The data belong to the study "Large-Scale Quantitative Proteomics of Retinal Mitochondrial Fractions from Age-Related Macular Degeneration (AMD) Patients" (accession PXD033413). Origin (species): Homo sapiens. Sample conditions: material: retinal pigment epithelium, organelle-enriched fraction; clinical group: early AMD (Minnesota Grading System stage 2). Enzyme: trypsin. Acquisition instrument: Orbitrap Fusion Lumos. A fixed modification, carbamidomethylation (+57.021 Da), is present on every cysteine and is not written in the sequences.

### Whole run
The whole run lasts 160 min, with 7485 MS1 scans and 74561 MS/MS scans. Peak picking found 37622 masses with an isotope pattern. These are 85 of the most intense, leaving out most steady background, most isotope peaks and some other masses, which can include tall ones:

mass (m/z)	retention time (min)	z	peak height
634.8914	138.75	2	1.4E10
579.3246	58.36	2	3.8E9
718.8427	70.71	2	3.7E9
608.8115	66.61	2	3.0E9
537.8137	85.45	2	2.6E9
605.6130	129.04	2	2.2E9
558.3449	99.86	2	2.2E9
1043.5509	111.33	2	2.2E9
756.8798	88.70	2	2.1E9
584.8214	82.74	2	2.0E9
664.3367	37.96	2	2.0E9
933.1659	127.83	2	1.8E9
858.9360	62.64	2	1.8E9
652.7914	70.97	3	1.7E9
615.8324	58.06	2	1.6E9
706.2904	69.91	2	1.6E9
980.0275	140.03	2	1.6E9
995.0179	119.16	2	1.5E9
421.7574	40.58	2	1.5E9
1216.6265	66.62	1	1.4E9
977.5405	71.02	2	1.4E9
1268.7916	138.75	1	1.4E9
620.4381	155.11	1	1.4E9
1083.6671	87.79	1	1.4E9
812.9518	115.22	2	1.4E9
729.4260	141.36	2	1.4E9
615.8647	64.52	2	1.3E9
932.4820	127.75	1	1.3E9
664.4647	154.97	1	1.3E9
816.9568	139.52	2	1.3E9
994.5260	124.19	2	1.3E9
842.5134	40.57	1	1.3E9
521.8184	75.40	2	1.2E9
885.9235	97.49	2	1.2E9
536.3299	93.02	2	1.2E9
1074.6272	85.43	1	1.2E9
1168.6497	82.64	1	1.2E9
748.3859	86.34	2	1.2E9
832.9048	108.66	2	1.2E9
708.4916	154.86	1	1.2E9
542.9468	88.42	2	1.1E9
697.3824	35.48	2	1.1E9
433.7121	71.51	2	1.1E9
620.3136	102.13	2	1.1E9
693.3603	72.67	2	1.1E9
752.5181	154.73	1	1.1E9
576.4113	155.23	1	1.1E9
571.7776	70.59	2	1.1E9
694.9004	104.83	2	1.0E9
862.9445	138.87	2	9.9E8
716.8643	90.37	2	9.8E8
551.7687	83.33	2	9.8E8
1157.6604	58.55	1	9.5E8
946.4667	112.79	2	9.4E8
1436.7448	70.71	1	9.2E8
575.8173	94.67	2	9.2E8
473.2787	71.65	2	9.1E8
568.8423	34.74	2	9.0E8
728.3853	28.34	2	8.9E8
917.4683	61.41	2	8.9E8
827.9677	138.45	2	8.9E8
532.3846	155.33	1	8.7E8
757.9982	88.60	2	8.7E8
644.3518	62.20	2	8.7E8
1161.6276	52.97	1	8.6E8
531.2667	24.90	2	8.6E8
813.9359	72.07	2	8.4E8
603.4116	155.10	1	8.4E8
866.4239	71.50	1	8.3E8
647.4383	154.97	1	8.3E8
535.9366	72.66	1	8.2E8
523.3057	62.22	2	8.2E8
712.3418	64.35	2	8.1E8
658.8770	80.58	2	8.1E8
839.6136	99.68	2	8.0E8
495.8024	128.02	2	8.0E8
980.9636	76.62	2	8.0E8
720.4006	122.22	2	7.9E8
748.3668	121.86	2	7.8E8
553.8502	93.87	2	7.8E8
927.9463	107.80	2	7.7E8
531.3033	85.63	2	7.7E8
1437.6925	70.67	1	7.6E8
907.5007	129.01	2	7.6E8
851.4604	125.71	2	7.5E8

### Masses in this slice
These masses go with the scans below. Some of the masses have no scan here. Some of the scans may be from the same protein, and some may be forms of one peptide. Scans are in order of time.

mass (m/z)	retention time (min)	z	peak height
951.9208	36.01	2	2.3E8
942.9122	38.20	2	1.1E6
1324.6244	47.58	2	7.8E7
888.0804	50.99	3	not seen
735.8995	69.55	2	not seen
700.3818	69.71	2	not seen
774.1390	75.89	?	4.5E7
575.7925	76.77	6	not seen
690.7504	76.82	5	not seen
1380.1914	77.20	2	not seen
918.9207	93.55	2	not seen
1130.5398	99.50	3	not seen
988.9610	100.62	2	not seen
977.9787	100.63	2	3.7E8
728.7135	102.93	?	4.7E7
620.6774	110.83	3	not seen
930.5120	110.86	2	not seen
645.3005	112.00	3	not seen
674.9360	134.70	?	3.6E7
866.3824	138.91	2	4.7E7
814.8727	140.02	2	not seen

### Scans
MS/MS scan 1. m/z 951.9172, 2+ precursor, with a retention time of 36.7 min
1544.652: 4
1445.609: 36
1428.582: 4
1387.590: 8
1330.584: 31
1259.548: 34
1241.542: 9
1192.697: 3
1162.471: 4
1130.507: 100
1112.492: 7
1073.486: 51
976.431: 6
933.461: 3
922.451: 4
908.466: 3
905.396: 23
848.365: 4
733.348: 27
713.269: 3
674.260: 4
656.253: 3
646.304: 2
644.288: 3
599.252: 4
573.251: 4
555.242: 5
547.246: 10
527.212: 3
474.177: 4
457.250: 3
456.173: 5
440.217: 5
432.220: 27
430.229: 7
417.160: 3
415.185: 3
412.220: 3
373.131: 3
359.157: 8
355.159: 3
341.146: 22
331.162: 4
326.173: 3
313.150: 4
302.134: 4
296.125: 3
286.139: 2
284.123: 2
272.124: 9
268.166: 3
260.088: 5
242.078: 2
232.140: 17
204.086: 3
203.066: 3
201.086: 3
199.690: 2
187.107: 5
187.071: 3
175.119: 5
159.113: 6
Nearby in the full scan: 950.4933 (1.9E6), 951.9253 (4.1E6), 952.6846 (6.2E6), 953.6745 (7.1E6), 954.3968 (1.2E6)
Peak annotations: y1 +R at 175.119; y2 +G at 232.140; y4 +AE at 432.220; y5 +D at 547.246; y7 +SV at 733.348; y8 +D at 848.365; y9 +G at 905.396; y10 +A at 976.431; y11 +P at 1073.486; y12 +G at 1130.507; y13 +E at 1259.548; y14 +A at 1330.584; y15 +D at 1445.609; b3 +VGD at 272.124; b4 +S at 359.157; b6 +VD at 573.251; b7 +A at 644.288; y12-H2O at 1112.492; y13-H2O at 1241.542; y15-NH3 at 1428.582; b4-H2O at 341.146; b5-H2O at 440.217; b6-H2O at 555.242; a4 at 331.162; internal SV-CO at 159.113; internal DA at 187.071; internal SV at 187.107; internal AE at 201.086; internal DS at 203.066; internal GDS-H2O at 242.078; internal GDS at 260.088; internal EGP at 284.123; internal VDA at 286.139; internal DSV at 302.134; internal AEGP at 355.159; internal VDAE at 415.185; internal DSVD at 417.160
First choice: VGDSVDAEGPAGDSVDAEGR (secure, 99%)
Source protein: Chloride intracellular channel protein 6 (CLIC6, Q96NY7)

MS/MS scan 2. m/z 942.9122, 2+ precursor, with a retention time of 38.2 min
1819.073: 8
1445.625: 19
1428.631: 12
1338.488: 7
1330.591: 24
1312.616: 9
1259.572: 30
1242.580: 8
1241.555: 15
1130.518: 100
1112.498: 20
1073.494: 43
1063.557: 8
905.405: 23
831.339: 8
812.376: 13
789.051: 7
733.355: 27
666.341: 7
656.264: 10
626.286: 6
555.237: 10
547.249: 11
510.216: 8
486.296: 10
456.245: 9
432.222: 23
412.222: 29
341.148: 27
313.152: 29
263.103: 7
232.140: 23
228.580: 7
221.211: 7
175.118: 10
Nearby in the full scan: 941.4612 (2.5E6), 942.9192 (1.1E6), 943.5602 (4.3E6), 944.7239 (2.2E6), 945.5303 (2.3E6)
Compared with scan 1, the neutral mass is about 18.01 Da lighter. The peaks in common include that scan's y5, y7, y9, y11, y12, y13, y14 and y15. Moved by the same mass: scan 1's b4 to 341.148, b6 to 555.237, b7 to 626.286.
Peak annotations: y1 +R at 175.118; y2 +G at 232.140; y4 +AE at 432.222; y5 +D at 547.249; y7 +SV at 733.355; y9 +GD at 905.405; y11 +PA at 1073.494; y12 +G at 1130.518; y13 +E at 1259.572; y14 +A at 1330.591; y15 +D at 1445.625; b4 at 341.148; b6 +VD at 555.237; b7 +A at 626.286; y8-NH3 at 831.339; y12-H2O at 1112.498; y13-H2O at 1241.555; a4 at 313.152
First choice: VGD[-18.0106]SVDAEGPAGDSVDAEGR (favoured, 65%); alternatively VGDS[-18.0106]VDAEGPAGDSVDAEGR (outside chance, 20%); alternatively none of these (outside chance, 15%)
Localization is not certain.
Source protein: Chloride intracellular channel protein 6 (CLIC6, Q96NY7)

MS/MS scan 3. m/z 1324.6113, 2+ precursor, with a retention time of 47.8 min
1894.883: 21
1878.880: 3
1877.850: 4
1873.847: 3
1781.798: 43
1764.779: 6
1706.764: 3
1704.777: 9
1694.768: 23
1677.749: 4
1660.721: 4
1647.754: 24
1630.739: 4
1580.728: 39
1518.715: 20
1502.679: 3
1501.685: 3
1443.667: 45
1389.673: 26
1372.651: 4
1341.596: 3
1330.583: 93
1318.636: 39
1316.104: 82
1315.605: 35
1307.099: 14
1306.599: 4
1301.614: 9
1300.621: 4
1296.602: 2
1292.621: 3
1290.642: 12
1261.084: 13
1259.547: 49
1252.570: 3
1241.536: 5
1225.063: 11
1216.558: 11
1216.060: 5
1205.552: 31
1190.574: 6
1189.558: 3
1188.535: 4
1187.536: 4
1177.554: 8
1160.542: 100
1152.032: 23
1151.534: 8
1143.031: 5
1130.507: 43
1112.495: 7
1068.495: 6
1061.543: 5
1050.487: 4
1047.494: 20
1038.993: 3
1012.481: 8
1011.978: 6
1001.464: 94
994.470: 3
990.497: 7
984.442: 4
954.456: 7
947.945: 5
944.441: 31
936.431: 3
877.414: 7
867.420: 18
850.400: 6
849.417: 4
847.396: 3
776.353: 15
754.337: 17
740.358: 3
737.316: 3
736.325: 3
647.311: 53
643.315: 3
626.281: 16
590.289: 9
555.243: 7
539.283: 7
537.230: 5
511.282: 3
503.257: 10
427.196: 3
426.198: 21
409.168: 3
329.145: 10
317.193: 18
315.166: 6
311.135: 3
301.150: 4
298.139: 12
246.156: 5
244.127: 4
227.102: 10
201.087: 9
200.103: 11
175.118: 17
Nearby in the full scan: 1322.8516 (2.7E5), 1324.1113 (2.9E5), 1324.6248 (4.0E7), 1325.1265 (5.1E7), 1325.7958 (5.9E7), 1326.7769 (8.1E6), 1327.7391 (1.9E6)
Peak annotations: y1 +R at 175.118; y2 +A at 246.156; y3 +A at 317.193; y5 +GE at 503.257; y6 +S at 590.289; y7 +G at 647.311; y8 +E at 776.353; y9 +A at 847.396; y10 +P at 944.441; y11 +G at 1001.464; y12 +E at 1130.507; y13 +E at 1259.547; y14 +A at 1330.583; y15 +L at 1443.667; y16 +H at 1580.728; y17 +N at 1694.768; y18 +S at 1781.798; y19 +L at 1894.883; y19^2 at 947.945; y20^2 +Q at 1011.978; y21^2 +A at 1047.494; y23^2 +PE at 1160.542; y24^2 +E at 1225.063; b3 +GAA at 200.103; b4 +E at 329.145; b5 +P at 426.198; b6 +E at 555.243; b7 +A at 626.281; b8 +Q at 754.337; b9 +L at 867.420; b10 +S at 954.456; b11 +N at 1068.495; b12 +H at 1205.552; b13 +L at 1318.636; b14 +A at 1389.673; b15 +E at 1518.715; b16 +E at 1647.754; b17 +G at 1704.777; y11-NH3 at 984.442; y12-H2O at 1112.495; y13-H2O at 1241.536; y17-NH3 at 1677.749; y18-NH3 at 1764.779; y19-NH3 at 1877.850; y23-H2O^2 at 1151.534; y23-NH3^2 at 1152.032; y24-H2O^2 at 1216.060; y24-NH3^2 at 1216.558; b4-H2O at 311.135; b6-H2O at 537.230; b8-H2O at 736.325; b8-NH3 at 737.316; b9-NH3 at 850.400; b11-H2O at 1050.487; b12-H2O at 1187.536; b12-NH3 at 1188.535; b13-H2O at 1300.621; b13-NH3 at 1301.614; b14-NH3 at 1372.651; b15-NH3 at 1501.685; b16-NH3 at 1630.739; a4 at 301.150; a12 at 1177.554; a13 at 1290.642; parent-H2O^2 at 1315.605; parent-NH3^2 at 1316.104; internal AE at 201.087; internal EP at 227.102; internal AEP at 298.139; internal LSN at 315.166; internal PEAQL at 539.283; y20^2 M+1 at 1012.481; b15-NH3 M+1 at 1502.679
First choice: GAAEPEAQLSNHLAEEGPAEGSGEAAR (secure, 99%)
Source protein: Chloride intracellular channel protein 6 (CLIC6, Q96NY7)

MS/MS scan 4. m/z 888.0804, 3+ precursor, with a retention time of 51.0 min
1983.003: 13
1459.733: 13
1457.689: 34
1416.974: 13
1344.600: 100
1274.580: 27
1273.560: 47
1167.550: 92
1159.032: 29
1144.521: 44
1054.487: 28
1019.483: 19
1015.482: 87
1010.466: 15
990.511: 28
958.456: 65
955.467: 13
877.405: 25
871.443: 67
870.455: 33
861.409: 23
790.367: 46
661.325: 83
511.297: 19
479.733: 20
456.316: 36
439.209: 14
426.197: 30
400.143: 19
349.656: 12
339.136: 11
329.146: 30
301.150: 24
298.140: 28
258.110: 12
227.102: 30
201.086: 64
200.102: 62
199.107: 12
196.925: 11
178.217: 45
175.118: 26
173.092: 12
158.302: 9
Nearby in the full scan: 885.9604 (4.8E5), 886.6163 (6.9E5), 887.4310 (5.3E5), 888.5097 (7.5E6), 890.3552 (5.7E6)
Relative to scan 3, the neutral mass is about 14.01 Da heavier. The peaks in common include that scan's b3, b4, b5 and y1. Moved by the same mass: scan 3's y7 to 661.325, y8 to 790.367, y9 to 861.409, y10 to 958.456, y11 to 1015.482.
Peak annotations: y1 +R at 175.118; y7 at 661.325; y8 +E at 790.367; y9 +A at 861.409; y10 +P at 958.456; y10^2 at 479.733; y11 +G at 1015.482; y12 +E at 1144.521; y13 +E at 1273.560; y14 +A at 1344.600; y15 +L at 1457.689; y23^2 at 1167.550; b3 +GAA at 200.102; b4 +E at 329.146; b5 +P at 426.197; y20-NH3^2 at 1010.466; y23-NH3^2 at 1159.032; a4 at 301.150; internal AE-CO at 173.092; internal EP-CO at 199.107; internal AE at 201.086; internal EP at 227.102; internal AEG at 258.110; internal AEP at 298.140
First choice: GAAEPEAQLSNHLAEEGPAEGSGE[+14.0157]AAR (favoured, 80%); alternatively none of these (outside chance, 20%)
Source protein: Chloride intracellular channel protein 6 (CLIC6, Q96NY7), if the peptide is right

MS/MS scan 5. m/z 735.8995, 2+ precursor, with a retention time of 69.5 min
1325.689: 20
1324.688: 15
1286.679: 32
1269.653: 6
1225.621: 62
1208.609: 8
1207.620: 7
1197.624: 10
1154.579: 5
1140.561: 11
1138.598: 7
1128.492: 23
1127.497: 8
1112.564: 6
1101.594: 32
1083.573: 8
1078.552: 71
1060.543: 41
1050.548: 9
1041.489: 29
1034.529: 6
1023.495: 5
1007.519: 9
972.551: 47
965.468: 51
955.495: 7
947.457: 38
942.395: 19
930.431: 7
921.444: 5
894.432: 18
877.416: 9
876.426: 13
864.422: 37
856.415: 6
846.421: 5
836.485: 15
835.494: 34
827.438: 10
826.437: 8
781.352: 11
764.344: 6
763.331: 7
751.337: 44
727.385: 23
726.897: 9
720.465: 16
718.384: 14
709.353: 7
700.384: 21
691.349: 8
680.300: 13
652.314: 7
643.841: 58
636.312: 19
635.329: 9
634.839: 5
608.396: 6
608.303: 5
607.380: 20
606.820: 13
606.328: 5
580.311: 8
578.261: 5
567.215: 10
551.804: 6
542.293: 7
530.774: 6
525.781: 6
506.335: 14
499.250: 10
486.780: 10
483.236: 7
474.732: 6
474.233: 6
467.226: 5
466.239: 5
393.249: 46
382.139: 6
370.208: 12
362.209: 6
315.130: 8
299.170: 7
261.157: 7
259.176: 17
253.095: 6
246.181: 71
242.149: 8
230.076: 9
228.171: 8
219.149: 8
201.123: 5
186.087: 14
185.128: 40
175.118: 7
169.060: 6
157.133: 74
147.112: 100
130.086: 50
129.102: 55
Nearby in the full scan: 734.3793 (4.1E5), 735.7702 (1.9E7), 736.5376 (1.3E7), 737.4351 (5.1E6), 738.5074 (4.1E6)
Peak annotations: y1 +K at 147.112; y2 +V at 246.181; y3 +F at 393.249; y4 +L at 506.335; y5 +T at 607.380; y6 +I at 720.465; y7 +D at 835.494; y8 +H at 972.551; y8^2 at 486.780; y9 +E at 1101.594; y11 +GQ at 1286.679; y11^2 at 643.841; y12^2 +L at 700.384; b2 +AL at 185.128; b3 +G at 242.149; b4 +Q at 370.208; b5 +E at 499.250; b6 +H at 636.312; b7 +D at 751.337; b8 +I at 864.422; b9 +T at 965.468; b9^2 at 483.236; b10 +L at 1078.552; b11 +F at 1225.621; b12 +V at 1324.688; y1-H2O at 129.102; y1-NH3 at 130.086; y2-H2O at 228.171; y9-H2O at 1083.573; y9-H2O^2 at 542.293; y10-H2O^2 at 606.328; y10-NH3^2 at 606.820; y11-NH3 at 1269.653; y11-H2O^2 at 634.839; y11-NH3^2 at 635.329; b8-H2O at 846.421; b9-H2O at 947.457; b9-H2O^2 at 474.233; b10-H2O at 1060.543; b10-H2O^2 at 530.774; b11-H2O at 1207.620; b11-NH3 at 1208.609; a2 at 157.133; a11 at 1197.624; parent-H2O^2 at 726.897; parent-NH3^2 at 727.385; internal GQ at 186.087; internal HD at 253.095; internal LGQ at 299.170; internal GQE at 315.130; internal TLF at 362.209; internal HDIT at 467.226; b9-H2O^2 M+1 at 474.732; b12 M+1 at 1325.689
First choice: ALGQEHDITLFVK (secure, 99%)
Source protein: Chloride intracellular channel protein 6 (CLIC6, Q96NY7)

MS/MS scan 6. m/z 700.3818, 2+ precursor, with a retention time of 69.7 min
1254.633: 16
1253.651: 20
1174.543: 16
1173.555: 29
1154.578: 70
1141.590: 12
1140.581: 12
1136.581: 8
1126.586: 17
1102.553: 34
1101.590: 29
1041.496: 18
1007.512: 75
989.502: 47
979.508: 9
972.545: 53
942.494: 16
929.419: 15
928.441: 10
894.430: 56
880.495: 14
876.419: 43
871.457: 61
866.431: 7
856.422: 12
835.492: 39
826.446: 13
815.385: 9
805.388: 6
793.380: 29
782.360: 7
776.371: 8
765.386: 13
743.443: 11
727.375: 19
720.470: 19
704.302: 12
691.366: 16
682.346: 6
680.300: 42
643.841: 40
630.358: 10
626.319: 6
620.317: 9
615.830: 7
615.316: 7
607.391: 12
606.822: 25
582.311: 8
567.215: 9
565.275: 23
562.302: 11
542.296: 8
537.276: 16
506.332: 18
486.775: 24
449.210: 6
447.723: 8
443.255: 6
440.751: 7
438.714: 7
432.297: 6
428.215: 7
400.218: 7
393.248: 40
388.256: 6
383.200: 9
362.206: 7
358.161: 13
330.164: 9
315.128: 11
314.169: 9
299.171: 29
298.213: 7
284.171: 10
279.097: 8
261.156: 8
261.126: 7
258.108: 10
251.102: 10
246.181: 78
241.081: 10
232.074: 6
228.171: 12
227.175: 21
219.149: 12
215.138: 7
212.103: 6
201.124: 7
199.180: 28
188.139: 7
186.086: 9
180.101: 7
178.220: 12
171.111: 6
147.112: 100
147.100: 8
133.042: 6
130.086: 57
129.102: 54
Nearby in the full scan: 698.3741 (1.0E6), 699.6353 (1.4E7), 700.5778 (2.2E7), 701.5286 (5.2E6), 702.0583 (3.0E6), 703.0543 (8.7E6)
Against scan 5, this peptide measures about 71.04 Da lighter. Recurring here: that scan's y3, y4, y6, y7, y8, y8^2, y9 and y11^2. Shifted by that mass: that scan's b3 to 171.111 (b2 here), b4 to 299.171 (b3 here), b5 to 428.215 (b4 here), b6 to 565.275 (b5 here), b7 to 680.300 (b6 here).
Peak annotations: y1 +K at 147.112; y2 +V at 246.181; y3 +F at 393.248; y4 +L at 506.332; y6 +IT at 720.470; y7 +D at 835.492; y8 +H at 972.545; y8^2 at 486.775; y9 +E at 1101.590; y11^2 +GQ at 643.841; b2 +LG at 171.111; b3 +Q at 299.171; b4 +E at 428.215; b5 +H at 565.275; b6 +D at 680.300; b7 +I at 793.380; b8 +T at 894.430; b8^2 at 447.723; b9 +L at 1007.512; b10 +F at 1154.578; b11 +V at 1253.651; y1-H2O at 129.102; y1-NH3 at 130.086; y2-H2O at 228.171; y9-H2O^2 at 542.296; y10-NH3^2 at 606.822; b8-H2O at 876.419; b8-H2O^2 at 438.714; b9-H2O at 989.502; b10-H2O at 1136.581; a4 at 400.218; a5 at 537.276; a7 at 765.386; a8 at 866.431; a10 at 1126.586; parent-H2O^2 at 691.366; internal GQ at 186.086; internal IT at 215.138; internal QE at 258.108; internal GQE at 315.128; internal DIT at 330.164; internal TLF at 362.206
First choice: LGQEHDITLFVK (secure, 99%)
Source protein: Chloride intracellular channel protein 6 (CLIC6, Q96NY7)

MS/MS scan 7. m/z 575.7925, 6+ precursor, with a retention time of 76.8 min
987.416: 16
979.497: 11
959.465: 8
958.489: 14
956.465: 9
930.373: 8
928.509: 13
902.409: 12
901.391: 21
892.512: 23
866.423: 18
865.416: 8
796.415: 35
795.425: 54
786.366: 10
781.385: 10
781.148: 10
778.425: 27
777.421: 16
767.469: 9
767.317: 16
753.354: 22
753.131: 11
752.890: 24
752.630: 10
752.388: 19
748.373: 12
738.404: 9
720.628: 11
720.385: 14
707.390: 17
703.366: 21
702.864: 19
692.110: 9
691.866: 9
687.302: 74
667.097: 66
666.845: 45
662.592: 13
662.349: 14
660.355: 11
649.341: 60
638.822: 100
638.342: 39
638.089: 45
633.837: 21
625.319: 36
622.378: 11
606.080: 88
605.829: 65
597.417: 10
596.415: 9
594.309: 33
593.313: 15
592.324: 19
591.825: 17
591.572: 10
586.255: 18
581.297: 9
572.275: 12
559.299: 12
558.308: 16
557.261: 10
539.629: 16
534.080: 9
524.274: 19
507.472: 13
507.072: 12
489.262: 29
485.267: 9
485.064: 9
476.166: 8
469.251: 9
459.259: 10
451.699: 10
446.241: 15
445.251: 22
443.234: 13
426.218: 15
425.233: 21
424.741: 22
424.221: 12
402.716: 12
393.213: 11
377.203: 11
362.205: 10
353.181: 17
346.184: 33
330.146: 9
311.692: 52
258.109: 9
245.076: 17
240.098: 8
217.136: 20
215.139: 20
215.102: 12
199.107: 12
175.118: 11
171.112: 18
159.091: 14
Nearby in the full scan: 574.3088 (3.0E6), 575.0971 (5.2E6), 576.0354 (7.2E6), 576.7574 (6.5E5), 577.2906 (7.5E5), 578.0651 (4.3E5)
Peak annotations: y1 +R at 175.118; y5 at 622.378; y5^2 at 311.692; y7^2 +PE at 424.741; y8^2 +E at 489.262; y11^2 +PSD at 638.822; y11^3 at 426.218; y12^2 +K at 702.864; y14^3 +LV at 539.629; b2 +TP at 199.107; b3 +M at 330.146; b4 +L at 443.234; b5 +E at 572.275; b6 +D at 687.302; b7 +V at 786.366; b8 +D at 901.391; a2 at 171.112; internal PMLED at 586.255; imm. W at 159.091; y12^2 M+1 at 703.366
First choice: TPMLEDVDEGGIRPWHLVKPSDEPEPPRPR (secure, 99%)
Source protein: Plexin-B1 (PLXNB1, O43157)

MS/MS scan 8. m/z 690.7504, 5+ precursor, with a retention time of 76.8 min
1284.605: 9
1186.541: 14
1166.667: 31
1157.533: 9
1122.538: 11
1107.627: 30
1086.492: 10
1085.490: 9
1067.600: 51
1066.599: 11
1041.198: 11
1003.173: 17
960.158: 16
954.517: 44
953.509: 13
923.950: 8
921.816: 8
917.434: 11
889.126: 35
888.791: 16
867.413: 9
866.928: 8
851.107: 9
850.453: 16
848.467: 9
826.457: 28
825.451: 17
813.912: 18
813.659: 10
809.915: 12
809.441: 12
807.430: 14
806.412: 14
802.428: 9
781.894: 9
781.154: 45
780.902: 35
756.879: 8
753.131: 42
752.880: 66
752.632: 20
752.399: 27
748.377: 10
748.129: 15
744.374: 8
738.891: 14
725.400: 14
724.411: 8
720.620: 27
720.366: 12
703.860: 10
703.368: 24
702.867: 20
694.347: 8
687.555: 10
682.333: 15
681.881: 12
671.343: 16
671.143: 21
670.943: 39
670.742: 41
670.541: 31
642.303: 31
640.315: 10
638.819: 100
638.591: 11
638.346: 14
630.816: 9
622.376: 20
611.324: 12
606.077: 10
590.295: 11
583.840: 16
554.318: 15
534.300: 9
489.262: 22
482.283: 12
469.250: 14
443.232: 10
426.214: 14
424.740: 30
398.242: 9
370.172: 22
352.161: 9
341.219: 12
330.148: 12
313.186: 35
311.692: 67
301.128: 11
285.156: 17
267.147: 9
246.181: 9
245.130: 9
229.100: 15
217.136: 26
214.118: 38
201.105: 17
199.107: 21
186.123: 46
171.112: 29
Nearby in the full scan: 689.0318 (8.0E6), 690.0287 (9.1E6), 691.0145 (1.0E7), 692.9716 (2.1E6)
Same neutral mass as scan 7, at another charge and at about the same time. Shared peaks include scan 7's b4, y5, y5^2, y7^2, y8^2, y11^2, y11^3 and y12^2.
Peak annotations: y5 at 622.376; y5^2 at 311.692; y7 +PE at 848.467; y7^2 at 424.740; y8^2 +E at 489.262; y10^2 +SD at 590.295; y11^2 +P at 638.819; y11^3 at 426.214; y12^2 +K at 702.867; y13^2 +V at 752.399; y21^3 at 807.430; y22^3 +E at 850.453; y23^3 +D at 888.791; y24^3 +V at 921.816; y25^3 +D at 960.158; y26^3 +E at 1003.173; y29^5 +PML at 670.541; b2 +TP at 199.107; b3 +M at 330.148; b4 +L at 443.232; b16^2 at 917.434; y12-NH3^2 at 694.347; a2 at 171.112; y29^5 M+1 at 670.742; y29^5 M+2 at 670.943; y29^5 M+3 at 671.143; y12^2 M+1 at 703.368; y23^3 M+1 at 889.126
First choice: TPMLEDVDEGGIRPWHLVKPSDEPEPPRPR (secure, 99%)
Source protein: Plexin-B1 (PLXNB1, O43157)
Probable second peptide in the scan: NVVLQTLEGHLR, charge 2, m/z 689.89; its peaks: b2 at 214.118; b3 at 313.186; y4 at 482.283; y5 at 611.324; y6 at 724.411; y9 at 1066.599

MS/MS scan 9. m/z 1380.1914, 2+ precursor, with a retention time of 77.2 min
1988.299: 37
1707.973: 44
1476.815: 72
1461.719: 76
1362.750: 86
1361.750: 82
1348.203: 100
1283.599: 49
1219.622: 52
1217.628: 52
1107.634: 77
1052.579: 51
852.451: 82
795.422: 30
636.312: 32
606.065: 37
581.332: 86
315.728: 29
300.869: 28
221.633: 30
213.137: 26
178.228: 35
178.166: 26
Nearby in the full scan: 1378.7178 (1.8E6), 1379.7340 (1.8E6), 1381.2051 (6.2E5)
Peak annotations: y11 at 1283.599; b10 at 1107.634; b13 +PGT at 1362.750; b14 +N at 1476.815; parent-CH4SO^2 at 1348.203
First choice: RKPADLQNLAPGTNPPFM[+15.9949]TFDGEVK (uncertain, 60%); alternatively none of these (uncertain, 40%)
Source protein: Chloride intracellular channel protein 6 (CLIC6, Q96NY7), if the peptide is right

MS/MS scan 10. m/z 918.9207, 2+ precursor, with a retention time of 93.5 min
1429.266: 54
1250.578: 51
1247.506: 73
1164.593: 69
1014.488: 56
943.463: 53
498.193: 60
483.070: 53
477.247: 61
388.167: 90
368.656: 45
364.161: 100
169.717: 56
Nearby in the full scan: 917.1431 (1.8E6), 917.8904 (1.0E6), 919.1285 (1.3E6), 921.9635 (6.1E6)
Peak annotations: y3 +CGK at 364.161; y4 +L at 477.247; y11 at 1164.593; b11 at 1247.506
First choice: NCNHFSSALSEILCGK (probable, 90%)
Source protein: Deubiquitinase DESI2 (DESI2, Q9BSY9)

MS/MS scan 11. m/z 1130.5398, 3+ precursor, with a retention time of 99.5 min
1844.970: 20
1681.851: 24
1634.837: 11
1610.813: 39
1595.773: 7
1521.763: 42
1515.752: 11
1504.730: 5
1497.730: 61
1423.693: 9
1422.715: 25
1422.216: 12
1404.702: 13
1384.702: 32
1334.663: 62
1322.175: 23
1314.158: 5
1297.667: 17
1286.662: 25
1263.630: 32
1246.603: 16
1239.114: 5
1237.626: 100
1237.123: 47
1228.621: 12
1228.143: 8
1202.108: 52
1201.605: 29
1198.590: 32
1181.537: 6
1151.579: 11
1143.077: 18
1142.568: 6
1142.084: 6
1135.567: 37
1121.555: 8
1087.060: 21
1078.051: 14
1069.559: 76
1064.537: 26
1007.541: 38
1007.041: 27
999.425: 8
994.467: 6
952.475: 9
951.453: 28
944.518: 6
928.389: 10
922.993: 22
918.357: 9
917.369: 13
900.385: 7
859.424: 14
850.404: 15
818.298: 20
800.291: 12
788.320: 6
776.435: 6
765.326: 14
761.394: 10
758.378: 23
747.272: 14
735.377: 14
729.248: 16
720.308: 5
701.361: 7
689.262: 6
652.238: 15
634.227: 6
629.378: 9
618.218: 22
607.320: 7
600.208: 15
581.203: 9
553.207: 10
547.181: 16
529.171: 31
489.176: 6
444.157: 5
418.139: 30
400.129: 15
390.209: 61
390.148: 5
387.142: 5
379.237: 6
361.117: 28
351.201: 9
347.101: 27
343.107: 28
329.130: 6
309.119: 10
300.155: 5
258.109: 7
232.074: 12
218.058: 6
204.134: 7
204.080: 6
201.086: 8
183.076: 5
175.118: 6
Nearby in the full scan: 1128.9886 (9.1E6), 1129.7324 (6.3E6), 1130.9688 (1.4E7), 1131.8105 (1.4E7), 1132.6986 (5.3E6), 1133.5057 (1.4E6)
Peak annotations: y1 +R at 175.118; y4 +GGT at 390.209; y7 +PVD at 701.361; y8 +G at 758.378; y9 +T at 859.424; y11 +PL at 1069.559; y12 +E at 1198.590; y13 +V at 1297.667; y14 +S at 1384.702; y15 +H at 1521.763; y15^2 at 761.394; y16 +I at 1634.837; y18 +PL at 1844.970; y18^2 at 922.993; y20^2 +PA at 1007.041; y21^2 +C at 1087.060; y23^2 +TQ at 1201.605; y24^2 +A at 1237.123; y25^2 +V at 1286.662; y26^2 +A at 1322.175; y28^2 +AE at 1422.216; b2 +EA at 201.086; b3 +C at 361.117; b4 +G at 418.139; b5 +E at 547.181; b6 +A at 618.218; b8 +EA at 818.298; b9 +V at 917.369; y15-NH3 at 1504.730; y21-H2O^2 at 1078.051; y22-H2O^2 at 1142.084; y22-NH3^2 at 1142.568; y24-NH3^2 at 1228.621; b2-H2O at 183.076; b3-H2O at 343.107; b4-H2O at 400.129; b5-H2O at 529.171; b6-H2O at 600.208; b7-H2O at 729.248; b8-H2O at 800.291; internal AC-CO at 204.080; internal CG at 218.058; internal AC at 232.074; internal GEA at 258.109; internal EAV at 300.155; internal CPA at 329.130; internal CGE at 347.101; internal PAPLIH at 629.378; y20^2 M+1 at 1007.541; y23^2 M+1 at 1202.108; y24^2 M+1 at 1237.626; y28^2 M+1 at 1422.715
First choice: EACGEAEAVATQCPAPLIHSVEPLTGPVDGGTR (secure, 99%)
Source protein: Plexin-B1 (PLXNB1, O43157)

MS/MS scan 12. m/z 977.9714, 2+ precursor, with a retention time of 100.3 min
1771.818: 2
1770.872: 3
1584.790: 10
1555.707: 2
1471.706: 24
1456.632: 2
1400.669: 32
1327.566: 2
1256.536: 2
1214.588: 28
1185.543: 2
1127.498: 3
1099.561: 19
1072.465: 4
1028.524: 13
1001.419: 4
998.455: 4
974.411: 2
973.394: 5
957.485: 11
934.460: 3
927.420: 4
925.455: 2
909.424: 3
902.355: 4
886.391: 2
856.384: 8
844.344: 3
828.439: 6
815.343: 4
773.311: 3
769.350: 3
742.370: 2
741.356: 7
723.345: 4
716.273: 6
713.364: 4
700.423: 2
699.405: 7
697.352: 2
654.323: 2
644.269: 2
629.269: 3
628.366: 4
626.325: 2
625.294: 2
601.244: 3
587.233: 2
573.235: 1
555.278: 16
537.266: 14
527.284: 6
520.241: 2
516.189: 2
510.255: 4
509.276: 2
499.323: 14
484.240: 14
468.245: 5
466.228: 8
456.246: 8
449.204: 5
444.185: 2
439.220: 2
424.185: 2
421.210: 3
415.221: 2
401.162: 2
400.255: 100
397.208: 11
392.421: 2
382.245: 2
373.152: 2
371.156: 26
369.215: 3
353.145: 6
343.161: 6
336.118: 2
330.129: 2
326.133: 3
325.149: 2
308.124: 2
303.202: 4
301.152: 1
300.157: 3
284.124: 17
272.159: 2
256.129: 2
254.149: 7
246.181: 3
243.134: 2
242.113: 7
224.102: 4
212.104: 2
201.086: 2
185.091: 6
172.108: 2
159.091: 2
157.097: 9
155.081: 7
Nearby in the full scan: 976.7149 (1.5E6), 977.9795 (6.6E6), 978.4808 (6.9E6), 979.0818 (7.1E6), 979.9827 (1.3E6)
Peak annotations: y2 +VK at 246.181; y3 +G at 303.202; y4 +P at 400.255; y5 +V at 499.323; y6 +E at 628.366; y7 +A at 699.405; y8 +E at 828.439; y9 +E at 957.485; y10 +A at 1028.524; y11 +A at 1099.561; y12 +D at 1214.588; y13 +W at 1400.669; y14 +A at 1471.706; y15 +L at 1584.790; y18^2 +PGE at 934.460; b2 +SP at 185.091; b3 +G at 242.113; b4 +E at 371.156; b5 +L at 484.240; b6 +A at 555.278; b7 +W at 741.356; b8 +D at 856.384; b9 +A at 927.420; b10 +A at 998.455; b11 +E at 1127.498; b12 +E at 1256.536; b14 +AE at 1456.632; y4-H2O at 382.245; y18-H2O^2 at 925.455; b3-H2O at 224.102; b4-H2O at 353.145; b5-H2O at 466.228; b6-H2O at 537.266; b7-H2O at 723.345; a2 at 157.097; a4 at 343.161; a5 at 456.246; a6 at 527.284; a7 at 713.364; internal PG at 155.081; internal AE at 201.086; internal EL at 243.134; internal VPG at 254.149; internal PGE at 284.124; internal GEL at 300.157; internal AEE at 330.129; internal AWD at 373.152; internal PGEL at 397.208; internal AWDA at 444.185; internal PGELA at 468.245; internal PGELAW at 654.323; imm. W at 159.091
First choice: SPGELAWDAAEEAEVPGVK (secure, 99%)
Source protein: Chloride intracellular channel protein 6 (CLIC6, Q96NY7)

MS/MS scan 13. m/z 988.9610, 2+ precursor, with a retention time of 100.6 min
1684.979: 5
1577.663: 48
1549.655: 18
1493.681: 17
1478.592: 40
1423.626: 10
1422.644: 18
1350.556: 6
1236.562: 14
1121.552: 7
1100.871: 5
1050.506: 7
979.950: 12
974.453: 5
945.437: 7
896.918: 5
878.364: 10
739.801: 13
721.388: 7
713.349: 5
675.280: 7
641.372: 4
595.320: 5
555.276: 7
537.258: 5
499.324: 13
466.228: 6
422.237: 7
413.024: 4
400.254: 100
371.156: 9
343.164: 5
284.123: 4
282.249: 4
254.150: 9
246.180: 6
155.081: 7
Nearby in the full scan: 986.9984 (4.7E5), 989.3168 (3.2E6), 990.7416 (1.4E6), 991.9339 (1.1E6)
Relative to scan 12, this peptide measures about 21.98 Da heavier. The peaks in common include that scan's b4, b6, y2, y4 and y5. Shifted by that mass: scan 12's b14 to 1478.592, y7 to 721.388, y10 to 1050.506, y11 to 1121.552, y12 to 1236.562.
Peak annotations: y2 +VK at 246.180; y4 +PG at 400.254; y5 +V at 499.324; y7 +AE[+21.9819] at 721.388; y10 +AEE at 1050.506; y11 +A at 1121.552; y12 +D at 1236.562; y13 +W at 1422.644; y14 +A at 1493.681; y17^2 +GEL at 896.918; y18^2 +P at 945.437; b4 at 371.156; b6 +LA at 555.276; b14 at 1478.592; b15 +V at 1577.663; b5-H2O at 466.228; b6-H2O at 537.258; parent-H2O^2 at 979.950; internal PG at 155.081; internal VPG at 254.150; internal PGE at 284.123
First choice: SPGELAWDAAEEAEVPGVK, carrying a sodium ion in place of a proton (+21.982 Da) at an undetermined site (probable, 90%)
Source protein: Chloride intracellular channel protein 6 (CLIC6, Q96NY7)

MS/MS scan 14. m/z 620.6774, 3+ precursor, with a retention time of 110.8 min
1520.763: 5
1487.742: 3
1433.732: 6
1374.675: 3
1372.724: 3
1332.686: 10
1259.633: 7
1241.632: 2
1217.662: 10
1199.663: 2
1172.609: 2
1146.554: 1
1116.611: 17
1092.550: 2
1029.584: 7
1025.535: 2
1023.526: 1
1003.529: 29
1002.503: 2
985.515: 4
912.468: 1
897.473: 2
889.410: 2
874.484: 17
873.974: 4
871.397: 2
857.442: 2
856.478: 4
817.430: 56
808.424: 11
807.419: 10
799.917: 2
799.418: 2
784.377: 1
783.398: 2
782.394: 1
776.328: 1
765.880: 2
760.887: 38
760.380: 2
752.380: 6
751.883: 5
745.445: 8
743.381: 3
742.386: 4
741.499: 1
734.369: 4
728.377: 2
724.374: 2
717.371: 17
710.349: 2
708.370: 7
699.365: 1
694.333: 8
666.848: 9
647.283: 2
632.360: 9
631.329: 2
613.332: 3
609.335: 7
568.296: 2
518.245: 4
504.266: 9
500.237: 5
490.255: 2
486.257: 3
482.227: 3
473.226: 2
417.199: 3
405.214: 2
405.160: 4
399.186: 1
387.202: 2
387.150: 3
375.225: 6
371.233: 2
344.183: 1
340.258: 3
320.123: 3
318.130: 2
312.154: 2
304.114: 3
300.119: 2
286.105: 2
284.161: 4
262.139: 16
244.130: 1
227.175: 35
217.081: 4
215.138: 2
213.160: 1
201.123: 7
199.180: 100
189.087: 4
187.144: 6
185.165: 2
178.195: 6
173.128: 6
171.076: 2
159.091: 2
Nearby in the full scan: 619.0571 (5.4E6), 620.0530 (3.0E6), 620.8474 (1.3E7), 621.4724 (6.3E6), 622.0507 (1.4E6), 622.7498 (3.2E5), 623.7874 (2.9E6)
Peak annotations: y2 +DK at 262.139; y3 +I at 375.225; y4 +E at 504.266; y5 +K at 632.360; y6 +L at 745.445; y7 +E at 874.484; y8 +E at 1003.529; y9 +L at 1116.611; y10 +T at 1217.662; y10^2 at 609.335; y11 +D at 1332.686; y11^2 at 666.848; y12 +T at 1433.732; y12^2 at 717.371; y13 +S at 1520.763; y13^2 at 760.887; y14^2 +L at 817.430; y15^2 +I at 873.974; b2 +LI at 227.175; b3 +L at 340.258; y2-H2O at 244.130; y4-H2O at 486.257; y7-H2O at 856.478; y8-H2O at 985.515; y12-H2O^2 at 708.370; y13-H2O^2 at 751.883; y13-NH3^2 at 752.380; y14-H2O^2 at 808.424; a2 at 199.180; internal ST-H2O at 171.076; internal LS-CO at 173.128; internal TL-CO at 187.144; internal ST at 189.087; internal LS at 201.123; internal TL at 215.138; internal TD at 217.081; internal STD-H2O at 286.105; internal TDT-H2O at 300.119; internal STD at 304.114; internal TDT at 318.130; internal TLE at 344.183; internal STDT at 405.160; internal LSTD at 417.199; internal TLEE at 473.226
First choice: LILSTDTLEELKEIDK (secure, 99%)
Source protein: Ubiquinol-cytochrome c reductase complex assembly factor 2 (UQCC2, Q9BRT2)

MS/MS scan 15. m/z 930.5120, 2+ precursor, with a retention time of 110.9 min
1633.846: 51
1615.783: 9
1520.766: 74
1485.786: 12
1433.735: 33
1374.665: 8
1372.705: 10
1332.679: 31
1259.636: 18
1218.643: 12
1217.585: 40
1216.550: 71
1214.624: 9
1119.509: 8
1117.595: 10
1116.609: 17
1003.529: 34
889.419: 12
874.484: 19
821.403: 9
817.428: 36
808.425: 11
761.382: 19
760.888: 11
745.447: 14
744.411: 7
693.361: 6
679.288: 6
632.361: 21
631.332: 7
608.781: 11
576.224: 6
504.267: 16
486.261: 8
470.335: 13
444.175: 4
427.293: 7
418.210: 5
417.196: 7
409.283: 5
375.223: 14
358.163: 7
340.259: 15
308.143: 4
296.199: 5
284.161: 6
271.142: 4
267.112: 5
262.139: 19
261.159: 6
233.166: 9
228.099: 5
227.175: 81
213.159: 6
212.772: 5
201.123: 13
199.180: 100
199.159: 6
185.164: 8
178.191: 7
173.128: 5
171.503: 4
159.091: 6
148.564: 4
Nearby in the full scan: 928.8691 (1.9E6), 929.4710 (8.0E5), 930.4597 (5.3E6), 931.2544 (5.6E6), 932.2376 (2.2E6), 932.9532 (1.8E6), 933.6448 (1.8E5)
Same neutral mass as scan 14, at another charge and at about the same time. Shared peaks include scan 14's y7, y8, y9, y11, y12, y13, y13^2 and y14^2.
Peak annotations: y2 +DK at 262.139; y3 +I at 375.223; y4 +E at 504.267; y5 +K at 632.361; y6 +L at 745.447; y7 +E at 874.484; y8 +E at 1003.529; y9 +L at 1116.609; y11 +DT at 1332.679; y12 +T at 1433.735; y13 +S at 1520.766; y13^2 at 760.888; y14 +L at 1633.846; y14^2 at 817.428; b2 +LI at 227.175; b3 +L at 340.259; b4 +S at 427.293; b7 +TDT at 744.411; b13 at 1485.786; y4-H2O at 486.261; y14-H2O^2 at 808.425; b4-H2O at 409.283; a2 at 199.180; internal LS-CO at 173.128; internal LS at 201.123; internal EID at 358.163; internal LSTD at 417.196
First choice: LILSTDTLEELKEIDK (secure, 99%)
Source protein: Ubiquinol-cytochrome c reductase complex assembly factor 2 (UQCC2, Q9BRT2)

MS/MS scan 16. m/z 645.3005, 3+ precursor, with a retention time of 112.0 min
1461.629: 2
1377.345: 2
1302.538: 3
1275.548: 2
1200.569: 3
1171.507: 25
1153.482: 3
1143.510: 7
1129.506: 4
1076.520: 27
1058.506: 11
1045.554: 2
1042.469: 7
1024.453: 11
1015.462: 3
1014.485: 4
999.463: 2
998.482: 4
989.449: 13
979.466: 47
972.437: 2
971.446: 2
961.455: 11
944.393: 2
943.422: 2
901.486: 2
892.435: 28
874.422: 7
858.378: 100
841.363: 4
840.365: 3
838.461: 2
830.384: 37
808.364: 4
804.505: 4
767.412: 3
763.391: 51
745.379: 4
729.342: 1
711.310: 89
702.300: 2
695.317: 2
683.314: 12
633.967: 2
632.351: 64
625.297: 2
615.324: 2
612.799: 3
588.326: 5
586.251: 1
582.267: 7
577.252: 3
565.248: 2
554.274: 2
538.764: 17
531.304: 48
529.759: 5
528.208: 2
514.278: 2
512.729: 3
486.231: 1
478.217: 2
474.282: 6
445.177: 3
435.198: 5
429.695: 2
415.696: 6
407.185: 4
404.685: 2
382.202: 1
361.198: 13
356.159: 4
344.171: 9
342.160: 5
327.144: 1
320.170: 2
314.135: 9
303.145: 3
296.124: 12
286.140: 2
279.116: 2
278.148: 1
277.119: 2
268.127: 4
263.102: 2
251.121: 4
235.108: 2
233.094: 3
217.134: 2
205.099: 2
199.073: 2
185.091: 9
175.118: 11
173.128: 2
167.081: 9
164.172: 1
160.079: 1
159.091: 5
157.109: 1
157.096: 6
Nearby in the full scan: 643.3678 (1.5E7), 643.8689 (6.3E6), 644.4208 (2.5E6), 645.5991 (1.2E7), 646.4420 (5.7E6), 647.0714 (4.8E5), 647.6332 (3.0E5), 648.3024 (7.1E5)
Peak annotations: y1 +R at 175.118; y2 +W at 361.198; y3 +I at 474.282; y4 +G at 531.304; y5 +T at 632.351; y6 +M at 763.391; y6^2 at 382.202; y7 +E at 892.435; y8 +S at 979.466; y9 +P at 1076.520; y9^2 at 538.764; b2 +YR at 320.170; b3 +D at 435.198; b4 +F at 582.267; b5 +E at 711.310; b5^2 at 356.159; b6 +F at 858.378; b6^2 at 429.695; b7^2 +P at 478.217; b8 +S at 1042.469; b9 +E at 1171.507; b9^2 at 586.251; b10 +M at 1302.538; b11^2 +T at 702.300; y1-H2O at 157.109; y2-NH3 at 344.171; y4-NH3 at 514.278; y5-NH3 at 615.324; y6-H2O at 745.379; y7-H2O at 874.422; y8-H2O at 961.455; y9-H2O at 1058.506; y9-H2O^2 at 529.759; b2-NH3 at 303.145; b6-H2O at 840.365; b8-H2O at 1024.453; b8-H2O^2 at 512.729; b9-H2O^2 at 577.252; a4 at 554.274; a5 at 683.314; a6 at 830.384; a9 at 1143.510; internal PS-CO at 157.096; internal PS-H2O at 167.081; internal PS at 185.091; internal MT-CO at 205.099; internal MT at 233.094; internal DF-CO at 235.108; internal DF at 263.102; internal FE at 277.119; internal PSE-H2O at 296.124; internal PSE at 314.135; internal PSEM at 445.177; imm. W at 159.091
First choice: YRDFEFPSEMTGIWR (secure, 99%)
Source protein: Chloride intracellular channel protein 6 (CLIC6, Q96NY7)

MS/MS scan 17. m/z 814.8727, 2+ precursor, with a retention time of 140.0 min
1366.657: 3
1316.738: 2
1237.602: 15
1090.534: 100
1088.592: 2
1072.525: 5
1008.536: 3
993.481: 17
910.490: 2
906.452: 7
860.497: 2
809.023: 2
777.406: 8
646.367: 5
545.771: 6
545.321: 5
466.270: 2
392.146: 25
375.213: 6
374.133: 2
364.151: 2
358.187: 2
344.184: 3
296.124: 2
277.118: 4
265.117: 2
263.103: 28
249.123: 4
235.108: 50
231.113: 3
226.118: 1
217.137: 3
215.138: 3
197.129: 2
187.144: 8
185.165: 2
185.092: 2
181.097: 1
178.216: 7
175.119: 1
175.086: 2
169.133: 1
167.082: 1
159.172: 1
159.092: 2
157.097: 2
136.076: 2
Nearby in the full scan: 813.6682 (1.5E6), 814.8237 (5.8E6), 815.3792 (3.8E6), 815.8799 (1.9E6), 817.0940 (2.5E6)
Peak annotations: y2 +WR[+14.0157] at 375.213; y4 +GI at 545.321; y5 +T at 646.367; y6 +M at 777.406; y7 +E at 906.452; y8 +S at 993.481; y9 +P at 1090.534; y9^2 at 545.771; y10 +F at 1237.602; y11 +E at 1366.657; b2 +DF at 263.103; b3 +E at 392.146; y2-NH3 at 358.187; y9-H2O at 1072.525; b3-H2O at 374.133; a2 at 235.108; a3 at 364.151; internal PS-CO at 157.097; internal PS-H2O at 167.082; internal PS at 185.092; internal FE-CO at 249.123; internal FE at 277.118; imm. W at 159.092
First choice: DFEFPSEMTGIWR[+14.0157] (uncertain, 60%); alternatively none of these (uncertain, 40%)
Source protein: Chloride intracellular channel protein 6 (CLIC6, Q96NY7), if the peptide is right

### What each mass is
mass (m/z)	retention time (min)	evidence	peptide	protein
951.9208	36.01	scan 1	VGDSVDAEGPAGDSVDAEGR	CLIC6
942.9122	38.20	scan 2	VGD[-18.0106]SVDAEGPAGDSVDAEGR (site uncertain)	CLIC6
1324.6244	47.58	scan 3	GAAEPEAQLSNHLAEEGPAEGSGEAAR	CLIC6
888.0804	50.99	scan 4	GAAEPEAQLSNHLAEEGPAEGSGE[+14.0157]AAR (uncertain)	CLIC6, if the peptide is right
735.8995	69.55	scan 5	ALGQEHDITLFVK	CLIC6
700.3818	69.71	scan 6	LGQEHDITLFVK	CLIC6
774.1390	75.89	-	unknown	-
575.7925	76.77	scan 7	TPMLEDVDEGGIRPWHLVKPSDEPEPPRPR	PLXNB1
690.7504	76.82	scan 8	TPMLEDVDEGGIRPWHLVKPSDEPEPPRPR	PLXNB1
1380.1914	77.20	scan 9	RKPADLQNLAPGTNPPFM[+15.9949]TFDGEVK (uncertain)	CLIC6, if the peptide is right
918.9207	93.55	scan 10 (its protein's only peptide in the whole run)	NCNHFSSALSEILCGK	DESI2 (rests on one peptide)
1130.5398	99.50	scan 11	EACGEAEAVATQCPAPLIHSVEPLTGPVDGGTR	PLXNB1
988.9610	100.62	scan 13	SPGELAWDAAEEAEVPGVK with a sodium ion in place of a proton (+21.982 Da) (unlocalised)	CLIC6
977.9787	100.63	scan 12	SPGELAWDAAEEAEVPGVK	CLIC6
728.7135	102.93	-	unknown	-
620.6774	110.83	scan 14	LILSTDTLEELKEIDK	UQCC2
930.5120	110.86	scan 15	LILSTDTLEELKEIDK	UQCC2
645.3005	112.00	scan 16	YRDFEFPSEMTGIWR	CLIC6
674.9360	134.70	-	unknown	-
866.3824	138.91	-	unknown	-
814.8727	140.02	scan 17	DFEFPSEMTGIWR[+14.0157] (uncertain)	CLIC6, if the peptide is right

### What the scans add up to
- Scans 1, 2, 3, 5, 6, 12, 13 and 16: 6 peptides of Chloride intracellular channel protein 6 (CLIC6, Q96NY7). These scans cover residues 226-245, 322-340, 405-431, 446-458 and 657-671 of its 704 residues. Scans 4, 9 and 17 may belong here too.
- Scans 7, 8 and 11: 2 peptides of Plexin-B1 (PLXNB1, O43157). These scans cover residues 1055-1087 and 1870-1899 of its 2135 residues.